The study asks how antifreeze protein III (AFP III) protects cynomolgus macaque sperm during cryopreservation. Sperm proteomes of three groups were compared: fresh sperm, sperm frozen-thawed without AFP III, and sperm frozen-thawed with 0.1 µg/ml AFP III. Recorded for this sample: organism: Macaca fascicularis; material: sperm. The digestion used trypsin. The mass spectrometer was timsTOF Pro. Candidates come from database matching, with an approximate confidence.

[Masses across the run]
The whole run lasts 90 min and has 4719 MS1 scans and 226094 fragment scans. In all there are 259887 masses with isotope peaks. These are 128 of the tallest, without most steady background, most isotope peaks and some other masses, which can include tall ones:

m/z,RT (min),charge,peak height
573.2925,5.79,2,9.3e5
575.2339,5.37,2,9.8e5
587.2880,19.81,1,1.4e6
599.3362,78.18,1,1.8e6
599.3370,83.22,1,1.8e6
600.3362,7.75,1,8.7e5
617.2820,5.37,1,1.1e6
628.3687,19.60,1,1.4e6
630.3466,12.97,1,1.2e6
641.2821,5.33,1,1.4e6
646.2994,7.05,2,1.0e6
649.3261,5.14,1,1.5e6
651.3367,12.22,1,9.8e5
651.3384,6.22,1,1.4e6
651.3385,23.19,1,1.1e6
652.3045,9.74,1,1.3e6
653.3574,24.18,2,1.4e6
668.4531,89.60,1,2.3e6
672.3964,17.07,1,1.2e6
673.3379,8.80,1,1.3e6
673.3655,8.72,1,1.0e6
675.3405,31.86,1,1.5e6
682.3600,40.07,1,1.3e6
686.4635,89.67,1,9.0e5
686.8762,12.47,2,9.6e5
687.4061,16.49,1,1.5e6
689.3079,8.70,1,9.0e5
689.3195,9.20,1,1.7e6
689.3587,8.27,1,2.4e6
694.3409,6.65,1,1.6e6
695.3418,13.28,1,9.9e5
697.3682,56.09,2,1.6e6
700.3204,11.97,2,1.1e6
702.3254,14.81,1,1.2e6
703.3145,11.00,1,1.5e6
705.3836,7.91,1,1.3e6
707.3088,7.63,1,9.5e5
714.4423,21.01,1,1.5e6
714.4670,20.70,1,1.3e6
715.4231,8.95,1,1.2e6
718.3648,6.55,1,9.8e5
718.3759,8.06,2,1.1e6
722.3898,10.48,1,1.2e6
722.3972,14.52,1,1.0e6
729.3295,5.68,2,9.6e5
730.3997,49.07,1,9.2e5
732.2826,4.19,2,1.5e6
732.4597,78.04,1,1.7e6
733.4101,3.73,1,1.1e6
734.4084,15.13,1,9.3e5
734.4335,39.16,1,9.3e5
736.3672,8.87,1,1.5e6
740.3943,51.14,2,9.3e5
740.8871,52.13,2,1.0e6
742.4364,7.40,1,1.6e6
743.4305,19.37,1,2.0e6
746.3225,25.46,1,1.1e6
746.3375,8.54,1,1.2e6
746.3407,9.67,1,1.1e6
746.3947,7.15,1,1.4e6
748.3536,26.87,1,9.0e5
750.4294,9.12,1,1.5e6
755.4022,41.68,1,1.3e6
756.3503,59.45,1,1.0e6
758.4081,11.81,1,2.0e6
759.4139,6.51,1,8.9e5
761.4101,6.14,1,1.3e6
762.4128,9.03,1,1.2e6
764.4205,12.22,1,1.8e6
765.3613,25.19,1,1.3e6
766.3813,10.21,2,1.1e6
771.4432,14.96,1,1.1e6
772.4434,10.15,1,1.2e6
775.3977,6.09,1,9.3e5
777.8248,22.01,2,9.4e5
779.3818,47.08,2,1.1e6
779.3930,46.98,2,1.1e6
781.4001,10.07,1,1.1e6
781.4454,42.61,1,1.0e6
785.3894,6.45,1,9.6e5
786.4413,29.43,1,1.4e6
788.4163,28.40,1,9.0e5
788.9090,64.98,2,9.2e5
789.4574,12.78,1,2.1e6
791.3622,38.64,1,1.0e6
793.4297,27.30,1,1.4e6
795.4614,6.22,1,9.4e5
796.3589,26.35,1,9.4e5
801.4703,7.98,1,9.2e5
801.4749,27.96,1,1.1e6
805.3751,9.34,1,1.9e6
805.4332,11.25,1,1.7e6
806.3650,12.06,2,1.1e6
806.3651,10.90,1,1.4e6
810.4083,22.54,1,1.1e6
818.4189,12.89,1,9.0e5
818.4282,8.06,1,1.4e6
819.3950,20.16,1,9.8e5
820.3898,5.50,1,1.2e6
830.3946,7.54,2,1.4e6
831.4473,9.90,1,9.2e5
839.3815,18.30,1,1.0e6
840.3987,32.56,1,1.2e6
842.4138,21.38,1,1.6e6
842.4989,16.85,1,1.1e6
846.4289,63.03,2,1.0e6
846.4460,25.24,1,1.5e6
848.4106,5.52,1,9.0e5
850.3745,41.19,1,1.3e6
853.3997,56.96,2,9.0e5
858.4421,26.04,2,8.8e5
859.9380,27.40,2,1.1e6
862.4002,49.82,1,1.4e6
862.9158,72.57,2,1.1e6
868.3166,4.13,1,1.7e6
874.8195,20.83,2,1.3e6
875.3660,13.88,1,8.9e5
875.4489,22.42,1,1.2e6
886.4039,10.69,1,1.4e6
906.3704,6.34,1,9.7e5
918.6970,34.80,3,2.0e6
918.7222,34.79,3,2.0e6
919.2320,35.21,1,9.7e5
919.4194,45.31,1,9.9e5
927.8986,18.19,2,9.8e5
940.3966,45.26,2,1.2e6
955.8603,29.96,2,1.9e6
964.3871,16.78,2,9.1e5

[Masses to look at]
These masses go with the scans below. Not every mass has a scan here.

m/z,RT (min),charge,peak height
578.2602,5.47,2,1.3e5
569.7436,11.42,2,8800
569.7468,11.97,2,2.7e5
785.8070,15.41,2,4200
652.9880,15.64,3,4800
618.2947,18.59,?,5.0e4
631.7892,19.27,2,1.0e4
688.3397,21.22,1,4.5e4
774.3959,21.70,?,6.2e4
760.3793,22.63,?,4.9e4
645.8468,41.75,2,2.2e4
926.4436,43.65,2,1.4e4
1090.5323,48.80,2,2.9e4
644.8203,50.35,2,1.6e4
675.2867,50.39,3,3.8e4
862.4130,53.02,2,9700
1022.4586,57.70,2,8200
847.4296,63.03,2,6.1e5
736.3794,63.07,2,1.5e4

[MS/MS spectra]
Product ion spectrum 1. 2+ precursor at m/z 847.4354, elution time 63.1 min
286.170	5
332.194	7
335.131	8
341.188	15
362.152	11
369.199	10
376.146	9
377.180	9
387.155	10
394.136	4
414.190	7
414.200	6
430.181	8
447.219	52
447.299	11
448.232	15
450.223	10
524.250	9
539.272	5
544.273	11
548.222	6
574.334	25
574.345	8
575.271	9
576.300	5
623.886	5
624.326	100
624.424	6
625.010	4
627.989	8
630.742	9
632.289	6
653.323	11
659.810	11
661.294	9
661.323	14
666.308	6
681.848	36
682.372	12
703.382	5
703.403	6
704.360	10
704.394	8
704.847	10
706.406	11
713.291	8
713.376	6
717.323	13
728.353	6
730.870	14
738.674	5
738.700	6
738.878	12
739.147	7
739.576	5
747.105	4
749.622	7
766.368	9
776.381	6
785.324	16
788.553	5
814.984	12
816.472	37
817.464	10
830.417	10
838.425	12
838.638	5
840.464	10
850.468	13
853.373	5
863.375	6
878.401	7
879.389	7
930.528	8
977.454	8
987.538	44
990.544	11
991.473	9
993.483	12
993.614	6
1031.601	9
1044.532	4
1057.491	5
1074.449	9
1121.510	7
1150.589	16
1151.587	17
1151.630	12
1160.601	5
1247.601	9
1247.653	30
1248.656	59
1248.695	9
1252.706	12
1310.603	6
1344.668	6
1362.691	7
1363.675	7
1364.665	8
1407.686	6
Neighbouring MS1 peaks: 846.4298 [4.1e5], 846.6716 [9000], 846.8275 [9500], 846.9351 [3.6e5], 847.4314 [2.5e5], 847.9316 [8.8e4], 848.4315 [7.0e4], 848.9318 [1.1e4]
Annotated peaks: {"574.345": "y5", "703.403": "y6", "816.472": "y7", "930.528": "y8", "987.538": "y9", "1150.589": "y10", "1247.653": "y11", "624.326": "y11^2", "1362.691": "y12", "681.848": "y12^2", "332.194": "b3", "447.219": "b4", "544.273": "b5", "878.401": "b8", "991.473": "b9", "1344.668": "y12-18", "838.425": "prec-18^2", "335.131": "internal YGN", "376.146": "internal DPY", "1151.587": "y10 M+1"}
Rank 1: AFLDPYGNLEQSVLK [almost certain]

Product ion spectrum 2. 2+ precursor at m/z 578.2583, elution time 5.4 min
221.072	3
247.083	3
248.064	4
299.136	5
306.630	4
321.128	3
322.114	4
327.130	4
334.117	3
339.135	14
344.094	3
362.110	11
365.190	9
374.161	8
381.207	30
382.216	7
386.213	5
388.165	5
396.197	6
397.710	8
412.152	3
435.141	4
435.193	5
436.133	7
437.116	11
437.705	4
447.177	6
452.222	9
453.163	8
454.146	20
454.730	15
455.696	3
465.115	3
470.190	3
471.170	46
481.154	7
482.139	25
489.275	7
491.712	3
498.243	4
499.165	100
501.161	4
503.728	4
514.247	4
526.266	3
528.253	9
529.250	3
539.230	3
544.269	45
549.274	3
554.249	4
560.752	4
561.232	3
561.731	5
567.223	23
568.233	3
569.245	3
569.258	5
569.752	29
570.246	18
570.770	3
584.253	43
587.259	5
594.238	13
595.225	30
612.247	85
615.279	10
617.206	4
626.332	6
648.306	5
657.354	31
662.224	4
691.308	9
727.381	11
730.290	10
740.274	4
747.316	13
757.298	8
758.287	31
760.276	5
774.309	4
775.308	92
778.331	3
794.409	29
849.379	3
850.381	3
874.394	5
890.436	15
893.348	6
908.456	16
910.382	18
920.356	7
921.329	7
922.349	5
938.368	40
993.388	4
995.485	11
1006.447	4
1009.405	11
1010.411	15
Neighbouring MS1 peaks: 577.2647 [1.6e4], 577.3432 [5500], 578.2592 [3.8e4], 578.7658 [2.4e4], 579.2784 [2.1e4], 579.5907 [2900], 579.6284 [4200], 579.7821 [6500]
Annotated peaks: {"381.207": "y3", "544.269": "y4", "657.354": "y5", "794.409": "y6", "397.710": "y6^2", "908.456": "y7", "454.730": "y7^2", "995.485": "y8", "498.243": "y8^2", "248.064": "b2", "362.110": "b3", "499.165": "b4", "612.247": "b5", "306.630": "b5^2", "775.308": "b6", "388.165": "b6^2", "938.368": "b7", "1009.405": "b8", "344.094": "b3-18", "481.154": "b4-18", "482.139": "b4-17", "594.238": "b5-18", "595.225": "b5-17", "757.298": "b6-18", "758.287": "b6-17", "920.356": "b7-18", "334.117": "a3", "471.170": "a4", "584.253": "a5", "747.316": "a6", "910.382": "a7", "569.258": "prec-18^2", "569.752": "prec-17^2", "299.136": "internal YY-28", "321.128": "internal SNH-18", "327.130": "internal YY", "339.135": "internal SNH", "365.190": "internal NHI", "452.222": "internal SNHI", "528.253": "internal NHIY"}
Rank 1: C[+57.0215]SNHIYYAK [almost certain]

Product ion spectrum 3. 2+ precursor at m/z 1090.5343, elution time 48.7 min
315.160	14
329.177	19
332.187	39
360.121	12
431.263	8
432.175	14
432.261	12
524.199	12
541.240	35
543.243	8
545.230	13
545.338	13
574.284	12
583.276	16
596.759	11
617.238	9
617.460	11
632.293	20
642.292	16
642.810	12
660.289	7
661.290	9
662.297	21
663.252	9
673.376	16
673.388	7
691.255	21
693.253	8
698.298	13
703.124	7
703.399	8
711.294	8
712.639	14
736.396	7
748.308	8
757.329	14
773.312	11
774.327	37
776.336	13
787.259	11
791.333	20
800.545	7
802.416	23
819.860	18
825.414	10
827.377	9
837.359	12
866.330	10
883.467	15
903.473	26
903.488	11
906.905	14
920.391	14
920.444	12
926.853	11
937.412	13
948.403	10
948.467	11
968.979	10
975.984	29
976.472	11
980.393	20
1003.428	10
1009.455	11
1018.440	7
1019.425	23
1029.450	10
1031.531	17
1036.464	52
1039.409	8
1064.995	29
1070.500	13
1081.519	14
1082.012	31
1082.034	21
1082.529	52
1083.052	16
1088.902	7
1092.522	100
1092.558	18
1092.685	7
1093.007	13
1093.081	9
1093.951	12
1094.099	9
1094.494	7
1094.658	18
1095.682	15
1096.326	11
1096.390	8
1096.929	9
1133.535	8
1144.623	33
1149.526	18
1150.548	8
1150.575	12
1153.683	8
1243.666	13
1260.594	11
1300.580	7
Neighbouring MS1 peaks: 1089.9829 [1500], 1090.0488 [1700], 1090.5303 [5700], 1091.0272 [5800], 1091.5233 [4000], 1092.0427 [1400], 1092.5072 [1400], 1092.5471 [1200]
Annotated peaks: {"332.187": "y3", "431.263": "y4", "673.388": "y6", "802.416": "y7", "903.473": "y8", "1031.531": "y9", "1144.623": "y10", "1243.666": "y11", "975.984": "y18^2", "660.289": "b7", "774.327": "b8", "937.412": "b9", "1036.464": "b10", "1149.526": "b11", "315.160": "y3-17", "541.240": "b6-18", "642.292": "b7-18", "920.391": "b9-17", "1018.440": "b10-18", "1019.425": "b10-17", "1260.594": "b12-17", "632.293": "a7", "1081.519": "prec-18^2", "1082.034": "prec-17^2", "1082.012": "prec-18^2 M+1", "1082.529": "prec-17^2 M+1"}
Rank 1: TQGGSQTNYVLQTEELVANK [almost certain]

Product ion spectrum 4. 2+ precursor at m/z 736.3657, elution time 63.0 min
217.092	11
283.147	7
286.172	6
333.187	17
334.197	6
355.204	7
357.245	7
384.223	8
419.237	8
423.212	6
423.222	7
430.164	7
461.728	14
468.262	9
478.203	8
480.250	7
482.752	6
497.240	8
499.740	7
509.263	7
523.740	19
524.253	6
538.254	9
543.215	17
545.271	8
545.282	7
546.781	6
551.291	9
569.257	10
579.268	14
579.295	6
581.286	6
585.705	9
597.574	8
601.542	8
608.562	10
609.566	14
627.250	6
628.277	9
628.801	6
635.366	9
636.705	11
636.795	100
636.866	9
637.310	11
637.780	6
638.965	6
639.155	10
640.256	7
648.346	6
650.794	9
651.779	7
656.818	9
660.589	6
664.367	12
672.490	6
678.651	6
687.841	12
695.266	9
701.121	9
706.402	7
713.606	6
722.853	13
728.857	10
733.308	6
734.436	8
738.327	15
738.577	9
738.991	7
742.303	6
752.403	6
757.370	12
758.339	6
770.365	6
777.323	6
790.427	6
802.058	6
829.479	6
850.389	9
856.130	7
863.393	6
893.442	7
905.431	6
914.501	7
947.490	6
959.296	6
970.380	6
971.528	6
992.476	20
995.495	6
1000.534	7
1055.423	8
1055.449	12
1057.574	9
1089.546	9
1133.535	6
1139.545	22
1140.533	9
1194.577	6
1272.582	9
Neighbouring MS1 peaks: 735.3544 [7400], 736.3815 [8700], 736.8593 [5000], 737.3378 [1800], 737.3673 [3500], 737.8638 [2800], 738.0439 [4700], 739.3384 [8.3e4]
Annotated peaks: {"333.187": "y2", "551.291": "y4", "664.367": "y5", "1089.546": "y9", "545.282": "y9^2", "687.841": "y12^2", "480.250": "b5", "992.476": "b10", "1139.545": "b11"}
Rank 1: PPTSPC[+57.0215]PALAFWK [more likely than not]

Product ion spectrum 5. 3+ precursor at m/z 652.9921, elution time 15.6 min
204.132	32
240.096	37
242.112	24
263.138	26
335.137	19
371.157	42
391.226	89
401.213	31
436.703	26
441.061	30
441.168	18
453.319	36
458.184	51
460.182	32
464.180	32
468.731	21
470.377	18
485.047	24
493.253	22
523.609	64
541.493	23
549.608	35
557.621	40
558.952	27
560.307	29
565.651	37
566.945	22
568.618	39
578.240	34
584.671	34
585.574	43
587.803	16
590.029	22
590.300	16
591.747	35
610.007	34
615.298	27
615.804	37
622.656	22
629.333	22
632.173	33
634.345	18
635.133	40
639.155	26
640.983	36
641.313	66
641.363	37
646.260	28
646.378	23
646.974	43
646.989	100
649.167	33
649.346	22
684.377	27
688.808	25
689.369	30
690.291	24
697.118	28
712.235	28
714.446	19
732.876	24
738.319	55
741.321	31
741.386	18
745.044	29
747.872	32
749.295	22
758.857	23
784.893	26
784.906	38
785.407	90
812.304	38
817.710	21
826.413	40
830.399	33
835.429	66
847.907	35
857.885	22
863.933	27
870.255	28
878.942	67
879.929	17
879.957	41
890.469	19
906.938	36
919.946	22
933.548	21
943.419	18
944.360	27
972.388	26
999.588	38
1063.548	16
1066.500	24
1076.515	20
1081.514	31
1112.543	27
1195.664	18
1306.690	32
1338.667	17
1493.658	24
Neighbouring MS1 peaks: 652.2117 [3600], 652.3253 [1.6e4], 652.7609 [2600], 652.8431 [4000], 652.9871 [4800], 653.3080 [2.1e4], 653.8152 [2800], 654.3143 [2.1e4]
Annotated peaks: {"263.138": "y2", "391.226": "y3", "714.446": "y6", "999.588": "y8", "684.377": "y12^2", "741.386": "y13^2", "784.906": "y14^2", "835.429": "y15^2", "878.942": "y16^2", "847.907": "b16^2", "560.307": "y9-17^2", "732.876": "y13-17^2", "826.413": "y15-18^2", "371.157": "b4-18", "458.184": "b5-18", "646.989": "prec-18^3"}
Rank 1: EASTSNSSGHERPLIKPF [highly likely]

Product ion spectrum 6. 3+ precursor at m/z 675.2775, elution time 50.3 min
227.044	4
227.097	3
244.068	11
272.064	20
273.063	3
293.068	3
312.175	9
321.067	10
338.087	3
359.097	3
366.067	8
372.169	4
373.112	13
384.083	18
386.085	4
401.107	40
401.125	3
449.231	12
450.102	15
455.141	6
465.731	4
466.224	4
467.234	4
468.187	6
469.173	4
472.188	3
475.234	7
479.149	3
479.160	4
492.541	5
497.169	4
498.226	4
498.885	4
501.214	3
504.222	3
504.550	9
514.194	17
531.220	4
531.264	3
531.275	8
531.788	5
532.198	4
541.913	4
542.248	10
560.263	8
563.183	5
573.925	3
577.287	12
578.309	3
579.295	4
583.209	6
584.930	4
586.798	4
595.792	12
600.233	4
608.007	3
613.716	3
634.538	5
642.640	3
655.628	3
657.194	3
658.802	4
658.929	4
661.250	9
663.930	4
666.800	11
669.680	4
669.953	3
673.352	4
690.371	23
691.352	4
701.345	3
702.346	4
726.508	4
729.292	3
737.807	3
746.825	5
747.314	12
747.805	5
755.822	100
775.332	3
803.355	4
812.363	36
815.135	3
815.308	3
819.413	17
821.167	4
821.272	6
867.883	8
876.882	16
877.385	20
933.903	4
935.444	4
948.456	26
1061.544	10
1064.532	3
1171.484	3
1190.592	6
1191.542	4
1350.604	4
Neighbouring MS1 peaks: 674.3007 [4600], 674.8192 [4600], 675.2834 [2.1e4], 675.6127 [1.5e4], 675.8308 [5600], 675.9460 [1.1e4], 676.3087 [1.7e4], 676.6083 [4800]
Annotated peaks: {"312.175": "y2", "449.231": "y3", "577.287": "y4", "690.371": "y5", "819.413": "y6", "948.456": "y7", "1061.544": "y8", "531.275": "y8^2", "595.792": "y9^2", "1350.604": "y10", "755.822": "y11^2", "812.363": "y12^2", "541.913": "y12^3", "876.882": "y13^2", "272.064": "b2", "401.107": "b3", "514.194": "b4", "560.263": "y4-17", "673.352": "y5-17", "666.800": "y10-18^2", "746.825": "y11-18^2", "747.314": "y11-17^2", "803.355": "y12-18^2", "867.883": "y13-18^2", "384.083": "b3-17", "497.169": "b4-17", "657.194": "b5-17", "373.112": "a3", "321.067": "internal C[+57.0215]C[+57.0215]", "501.214": "internal ELEE", "532.198": "internal C[+57.0215]ELE", "877.385": "y13^2 M+1"}
Rank 1: C[+57.0215]Q[-17.0265]ELC[+57.0215]C[+57.0215]ELEELQHHR [highly likely]

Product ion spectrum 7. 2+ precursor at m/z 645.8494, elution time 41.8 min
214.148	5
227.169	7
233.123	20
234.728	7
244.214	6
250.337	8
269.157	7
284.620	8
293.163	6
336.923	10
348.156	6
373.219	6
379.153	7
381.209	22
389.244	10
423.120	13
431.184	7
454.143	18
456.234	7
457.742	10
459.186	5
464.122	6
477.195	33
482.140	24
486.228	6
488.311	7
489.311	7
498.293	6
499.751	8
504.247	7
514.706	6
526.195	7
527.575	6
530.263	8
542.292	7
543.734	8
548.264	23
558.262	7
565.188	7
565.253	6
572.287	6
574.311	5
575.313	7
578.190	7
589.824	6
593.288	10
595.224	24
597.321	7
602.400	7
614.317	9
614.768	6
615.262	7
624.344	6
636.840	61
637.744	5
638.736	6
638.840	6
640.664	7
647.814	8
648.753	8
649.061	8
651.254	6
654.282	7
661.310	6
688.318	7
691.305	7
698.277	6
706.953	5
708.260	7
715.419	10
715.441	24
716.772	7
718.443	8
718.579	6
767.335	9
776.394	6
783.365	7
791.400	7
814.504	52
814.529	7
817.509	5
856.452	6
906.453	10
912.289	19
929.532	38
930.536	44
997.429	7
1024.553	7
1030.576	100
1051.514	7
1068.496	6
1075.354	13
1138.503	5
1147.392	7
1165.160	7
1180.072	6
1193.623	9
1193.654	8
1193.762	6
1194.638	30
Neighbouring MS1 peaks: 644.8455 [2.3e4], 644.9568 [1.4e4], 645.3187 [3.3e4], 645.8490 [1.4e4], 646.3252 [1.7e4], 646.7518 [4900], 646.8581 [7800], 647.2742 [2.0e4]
Annotated peaks: {"389.244": "y3", "488.311": "y4", "715.441": "y6", "814.504": "y7", "929.532": "y8", "1030.576": "y9", "1193.654": "y10", "597.321": "y10^2", "477.195": "b4", "459.186": "b4-18", "558.262": "b5-18", "233.123": "a2", "636.840": "prec-18^2", "930.536": "y8 M+1"}
Rank 1: PYTDVNIVTIR [almost certain]

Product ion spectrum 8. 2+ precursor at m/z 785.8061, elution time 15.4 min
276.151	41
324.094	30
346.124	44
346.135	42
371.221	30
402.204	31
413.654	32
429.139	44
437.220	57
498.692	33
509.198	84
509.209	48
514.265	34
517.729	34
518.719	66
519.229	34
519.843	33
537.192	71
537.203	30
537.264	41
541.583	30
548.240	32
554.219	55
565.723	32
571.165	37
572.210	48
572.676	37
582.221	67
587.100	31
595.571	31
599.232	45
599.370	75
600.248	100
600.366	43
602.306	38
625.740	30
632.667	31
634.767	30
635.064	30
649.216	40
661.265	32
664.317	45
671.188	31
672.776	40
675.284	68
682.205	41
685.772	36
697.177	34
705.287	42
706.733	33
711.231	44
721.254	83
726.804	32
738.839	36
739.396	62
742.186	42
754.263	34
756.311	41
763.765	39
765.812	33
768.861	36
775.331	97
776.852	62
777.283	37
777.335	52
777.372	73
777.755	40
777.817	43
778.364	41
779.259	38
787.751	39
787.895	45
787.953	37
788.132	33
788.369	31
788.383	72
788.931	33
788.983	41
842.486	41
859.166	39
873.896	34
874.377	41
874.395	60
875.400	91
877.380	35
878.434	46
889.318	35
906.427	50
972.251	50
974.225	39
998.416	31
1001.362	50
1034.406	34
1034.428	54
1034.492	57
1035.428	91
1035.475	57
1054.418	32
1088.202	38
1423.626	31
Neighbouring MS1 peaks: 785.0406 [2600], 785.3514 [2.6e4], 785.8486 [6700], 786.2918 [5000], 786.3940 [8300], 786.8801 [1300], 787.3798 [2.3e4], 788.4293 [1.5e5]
Annotated peaks: none
Rank 1: none found

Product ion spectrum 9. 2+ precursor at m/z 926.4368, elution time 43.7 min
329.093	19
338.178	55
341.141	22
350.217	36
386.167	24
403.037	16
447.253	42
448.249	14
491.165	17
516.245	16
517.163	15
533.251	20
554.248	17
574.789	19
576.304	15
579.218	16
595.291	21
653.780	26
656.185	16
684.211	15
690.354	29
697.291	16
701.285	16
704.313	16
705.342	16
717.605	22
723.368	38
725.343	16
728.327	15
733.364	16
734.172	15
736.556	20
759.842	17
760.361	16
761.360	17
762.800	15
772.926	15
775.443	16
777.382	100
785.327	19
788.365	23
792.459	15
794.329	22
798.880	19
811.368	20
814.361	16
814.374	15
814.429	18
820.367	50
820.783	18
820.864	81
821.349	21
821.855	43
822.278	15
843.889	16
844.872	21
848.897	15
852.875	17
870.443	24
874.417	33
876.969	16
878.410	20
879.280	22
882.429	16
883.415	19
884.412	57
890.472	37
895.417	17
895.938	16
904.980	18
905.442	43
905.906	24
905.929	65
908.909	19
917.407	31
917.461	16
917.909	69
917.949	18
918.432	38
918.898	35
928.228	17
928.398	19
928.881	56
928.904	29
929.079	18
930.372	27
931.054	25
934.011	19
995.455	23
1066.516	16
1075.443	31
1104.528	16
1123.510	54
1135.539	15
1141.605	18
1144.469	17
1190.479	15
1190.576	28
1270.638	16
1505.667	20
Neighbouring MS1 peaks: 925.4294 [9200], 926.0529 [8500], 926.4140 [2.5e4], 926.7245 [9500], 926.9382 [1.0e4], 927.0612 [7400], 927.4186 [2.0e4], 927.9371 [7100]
Annotated peaks: {"338.178": "y2", "814.374": "y6", "820.367": "y13^2", "350.217": "b3", "576.304": "b5", "723.368": "b6", "811.368": "y13-18^2", "917.461": "prec-18^2", "917.949": "prec-17^2", "820.864": "y13^2 M+1"}
Rank 1: VIHPEFVSETYPDYR [about even]

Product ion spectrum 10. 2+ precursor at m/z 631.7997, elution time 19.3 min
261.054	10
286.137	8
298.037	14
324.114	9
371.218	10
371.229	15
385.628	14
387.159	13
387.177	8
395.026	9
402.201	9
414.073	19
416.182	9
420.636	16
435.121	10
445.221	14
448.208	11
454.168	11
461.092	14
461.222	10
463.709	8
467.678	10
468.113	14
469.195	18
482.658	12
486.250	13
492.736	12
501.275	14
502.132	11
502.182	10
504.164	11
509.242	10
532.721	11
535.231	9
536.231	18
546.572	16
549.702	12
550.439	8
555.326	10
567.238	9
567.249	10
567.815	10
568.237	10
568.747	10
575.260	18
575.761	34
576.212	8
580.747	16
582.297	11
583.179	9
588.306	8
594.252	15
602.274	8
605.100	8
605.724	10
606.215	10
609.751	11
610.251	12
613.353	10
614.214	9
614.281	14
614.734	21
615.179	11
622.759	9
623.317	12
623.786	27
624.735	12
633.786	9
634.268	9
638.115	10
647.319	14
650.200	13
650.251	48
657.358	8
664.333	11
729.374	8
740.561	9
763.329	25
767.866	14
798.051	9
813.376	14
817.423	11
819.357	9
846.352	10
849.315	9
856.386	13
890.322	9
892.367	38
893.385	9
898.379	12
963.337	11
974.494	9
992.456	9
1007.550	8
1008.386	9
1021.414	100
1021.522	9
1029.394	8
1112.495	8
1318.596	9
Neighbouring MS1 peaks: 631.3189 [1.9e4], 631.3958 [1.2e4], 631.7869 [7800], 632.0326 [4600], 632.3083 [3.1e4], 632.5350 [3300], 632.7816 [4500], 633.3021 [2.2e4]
Annotated peaks: {"535.231": "y4", "650.251": "y5", "763.329": "y6", "892.367": "y7", "1021.414": "y8", "575.260": "y9^2", "371.229": "b3", "613.353": "b5", "536.231": "b9-17^2"}
Rank 1: LKEELDAC[+57.0215]ER [almost certain]

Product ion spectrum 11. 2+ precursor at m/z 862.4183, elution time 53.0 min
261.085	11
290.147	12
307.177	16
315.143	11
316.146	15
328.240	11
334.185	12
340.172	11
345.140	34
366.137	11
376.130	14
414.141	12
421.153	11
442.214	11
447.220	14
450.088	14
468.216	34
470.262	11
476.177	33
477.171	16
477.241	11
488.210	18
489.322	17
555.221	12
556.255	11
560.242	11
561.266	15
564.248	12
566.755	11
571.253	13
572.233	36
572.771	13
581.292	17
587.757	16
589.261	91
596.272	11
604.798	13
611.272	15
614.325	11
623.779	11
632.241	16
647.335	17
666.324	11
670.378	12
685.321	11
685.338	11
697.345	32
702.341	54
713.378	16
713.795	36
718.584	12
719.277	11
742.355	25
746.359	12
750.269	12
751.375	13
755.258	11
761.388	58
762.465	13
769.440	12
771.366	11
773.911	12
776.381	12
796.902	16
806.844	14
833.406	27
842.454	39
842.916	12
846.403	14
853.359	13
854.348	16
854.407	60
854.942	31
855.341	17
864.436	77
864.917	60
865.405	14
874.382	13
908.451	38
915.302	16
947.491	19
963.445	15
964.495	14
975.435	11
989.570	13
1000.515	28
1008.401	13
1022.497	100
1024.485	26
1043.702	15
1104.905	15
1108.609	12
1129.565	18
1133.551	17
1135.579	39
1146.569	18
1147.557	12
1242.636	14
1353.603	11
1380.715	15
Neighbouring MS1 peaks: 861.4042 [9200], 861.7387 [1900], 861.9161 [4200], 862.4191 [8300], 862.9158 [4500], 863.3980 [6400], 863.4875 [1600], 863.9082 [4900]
Annotated peaks: {"647.335": "y6", "761.388": "y7", "908.451": "y8", "1022.497": "y9", "1135.579": "y10", "345.140": "b3", "476.177": "b4", "589.261": "b5", "702.341": "b6", "963.445": "b8", "746.359": "y13-17^2", "571.253": "b5-18", "572.233": "b5-17", "685.321": "b6-17", "561.266": "a5", "488.210": "internal NEML"}
Rank 1: TNEMLLNFNNLSSAR [almost certain]

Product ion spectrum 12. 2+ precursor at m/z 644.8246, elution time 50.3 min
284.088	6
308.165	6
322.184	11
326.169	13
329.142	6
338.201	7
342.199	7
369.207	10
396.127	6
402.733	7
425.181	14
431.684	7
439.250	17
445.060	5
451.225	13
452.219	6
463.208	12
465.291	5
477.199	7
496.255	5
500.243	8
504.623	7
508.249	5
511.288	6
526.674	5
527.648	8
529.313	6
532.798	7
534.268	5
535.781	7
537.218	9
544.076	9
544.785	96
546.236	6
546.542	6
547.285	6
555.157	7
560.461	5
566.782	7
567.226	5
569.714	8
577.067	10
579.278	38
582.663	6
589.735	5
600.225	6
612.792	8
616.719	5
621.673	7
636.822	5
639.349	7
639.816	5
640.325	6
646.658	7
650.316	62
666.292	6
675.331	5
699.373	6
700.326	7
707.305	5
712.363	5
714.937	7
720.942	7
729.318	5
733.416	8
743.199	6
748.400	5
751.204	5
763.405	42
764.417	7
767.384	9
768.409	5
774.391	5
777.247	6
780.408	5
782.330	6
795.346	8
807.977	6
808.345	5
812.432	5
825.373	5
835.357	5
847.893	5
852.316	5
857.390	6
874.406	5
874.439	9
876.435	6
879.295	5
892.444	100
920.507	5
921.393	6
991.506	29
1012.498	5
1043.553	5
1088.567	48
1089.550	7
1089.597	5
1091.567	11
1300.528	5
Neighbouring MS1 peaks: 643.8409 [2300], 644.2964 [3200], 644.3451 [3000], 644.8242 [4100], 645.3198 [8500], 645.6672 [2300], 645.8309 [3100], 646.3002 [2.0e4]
Annotated peaks: {"322.184": "y2", "451.225": "y3", "579.278": "y4", "650.316": "y5", "763.405": "y6", "892.444": "y7", "991.506": "y8", "496.255": "y8^2", "1088.567": "y9", "544.785": "y9^2", "874.439": "y7-18", "535.781": "y9-18^2", "326.169": "internal EPV", "329.142": "internal AQE", "342.199": "internal VEL", "439.250": "internal PVEL"}
Rank 1: AEPVELAQEFR [almost certain]

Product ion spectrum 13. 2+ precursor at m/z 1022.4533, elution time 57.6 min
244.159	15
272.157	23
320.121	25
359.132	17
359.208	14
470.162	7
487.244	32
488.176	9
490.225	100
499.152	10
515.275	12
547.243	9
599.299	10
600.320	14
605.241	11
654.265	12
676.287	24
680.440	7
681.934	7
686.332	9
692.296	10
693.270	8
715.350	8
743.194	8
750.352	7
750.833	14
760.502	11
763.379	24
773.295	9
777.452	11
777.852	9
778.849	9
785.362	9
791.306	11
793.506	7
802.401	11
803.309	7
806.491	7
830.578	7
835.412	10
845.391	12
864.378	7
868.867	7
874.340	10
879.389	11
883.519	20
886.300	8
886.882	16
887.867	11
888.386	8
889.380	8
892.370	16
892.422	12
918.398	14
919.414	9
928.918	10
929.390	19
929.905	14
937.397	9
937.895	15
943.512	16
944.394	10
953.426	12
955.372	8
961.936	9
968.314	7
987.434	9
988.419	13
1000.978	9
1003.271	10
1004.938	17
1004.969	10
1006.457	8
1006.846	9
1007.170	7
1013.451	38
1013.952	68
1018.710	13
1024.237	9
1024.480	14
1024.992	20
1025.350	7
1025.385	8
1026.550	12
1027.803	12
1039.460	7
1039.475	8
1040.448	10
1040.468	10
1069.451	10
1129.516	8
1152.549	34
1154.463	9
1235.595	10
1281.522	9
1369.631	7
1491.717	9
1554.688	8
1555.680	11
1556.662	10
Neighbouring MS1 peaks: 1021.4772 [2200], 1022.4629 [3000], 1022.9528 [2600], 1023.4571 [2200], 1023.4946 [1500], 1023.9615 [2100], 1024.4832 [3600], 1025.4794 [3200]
Annotated peaks: {"244.159": "y2", "487.244": "y4", "600.320": "y5", "763.379": "y6", "892.422": "y7", "1039.475": "y8", "1152.549": "y9", "1554.688": "y13", "777.852": "y13^2", "886.882": "y14^2", "937.397": "y15^2", "272.157": "b3", "490.225": "b4", "547.243": "b5", "676.287": "b6", "791.306": "b7", "892.370": "b8", "1281.522": "b11", "1235.595": "y10-18", "773.295": "b7-18", "874.340": "b8-18", "987.434": "b9-18", "1013.451": "prec-18^2", "1013.952": "prec-17^2", "937.895": "y15^2 M+1", "1555.680": "y13 M+1"}
Rank 1: GITW[+31.9898]GEDTLM[+15.9949]EYLENPK [highly likely]

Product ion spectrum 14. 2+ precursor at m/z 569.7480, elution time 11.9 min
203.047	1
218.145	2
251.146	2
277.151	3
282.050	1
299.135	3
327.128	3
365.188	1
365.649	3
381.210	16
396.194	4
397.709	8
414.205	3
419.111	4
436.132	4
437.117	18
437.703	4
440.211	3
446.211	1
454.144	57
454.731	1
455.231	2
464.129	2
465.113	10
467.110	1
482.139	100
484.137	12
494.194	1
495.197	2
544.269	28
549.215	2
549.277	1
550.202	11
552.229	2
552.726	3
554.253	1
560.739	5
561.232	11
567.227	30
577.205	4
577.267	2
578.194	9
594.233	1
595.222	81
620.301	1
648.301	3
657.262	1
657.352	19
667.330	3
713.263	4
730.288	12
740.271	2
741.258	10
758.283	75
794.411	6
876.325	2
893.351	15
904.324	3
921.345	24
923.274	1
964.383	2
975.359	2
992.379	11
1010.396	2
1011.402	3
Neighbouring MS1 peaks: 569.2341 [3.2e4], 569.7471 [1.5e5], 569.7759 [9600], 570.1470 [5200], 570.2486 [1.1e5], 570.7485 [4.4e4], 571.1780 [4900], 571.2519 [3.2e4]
Compared with scan 2, this peptide measures about 17.02 Da lighter. Recurring here: scan 2's y3, y4, y5, y6, y6^2 and y7^2. Shifted by that mass: that scan's b4 to 482.139, b5 to 595.222, b6 to 758.283, b7 to 921.345, b8 to 992.379.
Annotated peaks: {"218.145": "y2", "381.210": "y3", "544.269": "y4", "657.352": "y5", "794.411": "y6", "397.709": "y6^2", "454.731": "y7^2", "482.139": "b4", "595.222": "b5", "758.283": "b6", "921.345": "b7", "992.379": "b8", "446.211": "y7-17^2", "464.129": "b4-18", "465.113": "b4-17", "577.205": "b5-18", "578.194": "b5-17", "740.271": "b6-18", "741.258": "b6-17", "904.324": "b7-17", "975.359": "b8-17", "203.047": "a2", "454.144": "a4", "567.227": "a5", "730.288": "a6", "893.351": "a7", "964.383": "a8", "560.739": "prec-18^2", "561.232": "prec-17^2", "251.146": "internal HI", "277.151": "internal IY", "299.135": "internal YY-28", "327.128": "internal YY", "365.188": "internal NHI", "414.205": "internal HIY", "440.211": "internal IYY", "577.267": "internal HIYY"}
Rank 1: C[+39.9949]SNHIYYAK [more likely than not]

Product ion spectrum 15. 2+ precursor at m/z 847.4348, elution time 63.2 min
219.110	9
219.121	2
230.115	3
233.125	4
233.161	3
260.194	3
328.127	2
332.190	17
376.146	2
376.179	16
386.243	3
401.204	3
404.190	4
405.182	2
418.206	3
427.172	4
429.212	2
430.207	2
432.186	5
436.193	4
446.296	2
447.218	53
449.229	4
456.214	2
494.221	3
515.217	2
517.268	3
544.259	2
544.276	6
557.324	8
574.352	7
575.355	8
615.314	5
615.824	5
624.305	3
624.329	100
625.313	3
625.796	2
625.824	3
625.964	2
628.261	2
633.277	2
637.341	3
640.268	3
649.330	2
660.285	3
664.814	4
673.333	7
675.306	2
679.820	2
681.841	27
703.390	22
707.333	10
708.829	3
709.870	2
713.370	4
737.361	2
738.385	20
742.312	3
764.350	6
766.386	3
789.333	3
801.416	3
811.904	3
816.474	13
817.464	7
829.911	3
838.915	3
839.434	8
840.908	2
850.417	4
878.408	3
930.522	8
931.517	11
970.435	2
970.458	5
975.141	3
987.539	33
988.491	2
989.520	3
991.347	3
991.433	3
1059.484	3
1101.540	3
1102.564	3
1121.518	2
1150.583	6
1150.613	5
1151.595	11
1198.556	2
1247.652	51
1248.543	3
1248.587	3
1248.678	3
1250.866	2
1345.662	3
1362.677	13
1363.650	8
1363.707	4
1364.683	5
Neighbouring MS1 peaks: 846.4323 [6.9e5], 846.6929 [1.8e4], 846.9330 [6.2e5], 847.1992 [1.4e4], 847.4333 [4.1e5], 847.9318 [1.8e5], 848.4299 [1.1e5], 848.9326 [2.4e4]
Same precursor as scan 1 and at about the same time. Shared peaks include scan 1's y7, y8, y9, y10, y11, y11^2, y12 and y12^2.
Annotated peaks: {"260.194": "y2", "446.296": "y4", "574.352": "y5", "703.390": "y6", "816.474": "y7", "930.522": "y8", "987.539": "y9", "1150.613": "y10", "1247.652": "y11", "624.329": "y11^2", "1362.677": "y12", "681.841": "y12^2", "738.385": "y13^2", "811.904": "y14^2", "219.110": "b2", "332.190": "b3", "447.218": "b4", "544.276": "b5", "707.333": "b6", "764.350": "b7", "878.408": "b8", "1248.587": "b11", "557.324": "y5-17", "615.314": "y11-18^2", "615.824": "y11-17^2", "1345.662": "y12-17", "673.333": "y12-17^2", "429.212": "b4-18", "838.915": "prec-17^2", "376.146": "internal DPY", "432.186": "internal PYGN"}
Rank 1: AFLDPYGNLEQSVLK [almost certain]

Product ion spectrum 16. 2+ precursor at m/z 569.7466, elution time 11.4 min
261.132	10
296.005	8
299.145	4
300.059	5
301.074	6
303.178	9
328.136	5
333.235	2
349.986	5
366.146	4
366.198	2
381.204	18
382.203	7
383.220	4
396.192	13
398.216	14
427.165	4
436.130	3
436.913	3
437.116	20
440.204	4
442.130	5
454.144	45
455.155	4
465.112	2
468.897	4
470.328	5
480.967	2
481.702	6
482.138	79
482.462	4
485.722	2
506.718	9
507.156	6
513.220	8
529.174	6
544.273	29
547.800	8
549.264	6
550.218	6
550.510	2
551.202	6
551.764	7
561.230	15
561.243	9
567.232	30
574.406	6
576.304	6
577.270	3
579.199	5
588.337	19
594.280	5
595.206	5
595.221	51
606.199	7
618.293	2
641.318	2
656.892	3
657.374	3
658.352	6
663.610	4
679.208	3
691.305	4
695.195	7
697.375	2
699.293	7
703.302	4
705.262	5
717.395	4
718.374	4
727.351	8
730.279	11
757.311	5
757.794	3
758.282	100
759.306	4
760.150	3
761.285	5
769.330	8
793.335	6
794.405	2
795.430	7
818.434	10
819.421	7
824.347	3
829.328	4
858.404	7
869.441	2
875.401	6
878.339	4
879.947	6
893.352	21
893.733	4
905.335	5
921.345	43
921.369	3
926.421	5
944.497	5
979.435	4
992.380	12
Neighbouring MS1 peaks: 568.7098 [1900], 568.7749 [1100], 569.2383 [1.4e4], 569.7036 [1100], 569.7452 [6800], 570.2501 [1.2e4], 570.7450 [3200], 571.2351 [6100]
Relative to scan 2, this peptide measures about 17.02 Da lighter. The peaks in common include scan 2's y3, y4 and y6. Shifted by that mass: scan 2's b4 to 482.138, b5 to 595.221, b6 to 758.282, b7 to 921.345, b8 to 992.380.
Annotated peaks: {"381.204": "y3", "544.273": "y4", "794.405": "y6", "482.138": "b4", "595.221": "b5", "758.282": "b6", "921.345": "b7", "992.380": "b8", "465.112": "b4-17", "454.144": "a4", "893.352": "a7", "561.230": "prec-17^2", "577.270": "internal HIYY"}
Rank 1: C[+57.0215]SN[-17.0265]HIYYAK [about even]

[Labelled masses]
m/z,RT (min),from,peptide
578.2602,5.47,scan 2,C[+57.0215]SNHIYYAK
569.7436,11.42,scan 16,C[+57.0215]SN[-17.0265]HIYYAK (uncertain)
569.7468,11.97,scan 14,C[+39.9949]SNHIYYAK (uncertain)
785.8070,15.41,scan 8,unlabelled
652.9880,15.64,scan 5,EASTSNSSGHERPLIKPF
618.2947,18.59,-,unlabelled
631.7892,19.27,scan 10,LKEELDAC[+57.0215]ER
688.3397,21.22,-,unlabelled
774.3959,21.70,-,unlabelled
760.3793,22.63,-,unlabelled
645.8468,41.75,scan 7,PYTDVNIVTIR
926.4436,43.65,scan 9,VIHPEFVSETYPDYR (only a guess)
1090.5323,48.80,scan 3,TQGGSQTNYVLQTEELVANK
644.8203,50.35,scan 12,AEPVELAQEFR
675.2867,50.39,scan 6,C[+57.0215]Q[-17.0265]ELC[+57.0215]C[+57.0215]ELEELQHHR
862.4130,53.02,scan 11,TNEMLLNFNNLSSAR
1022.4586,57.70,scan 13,GITW[+31.9898]GEDTLM[+15.9949]EYLENPK
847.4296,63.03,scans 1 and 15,AFLDPYGNLEQSVLK
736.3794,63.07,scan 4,PPTSPC[+57.0215]PALAFWK (uncertain)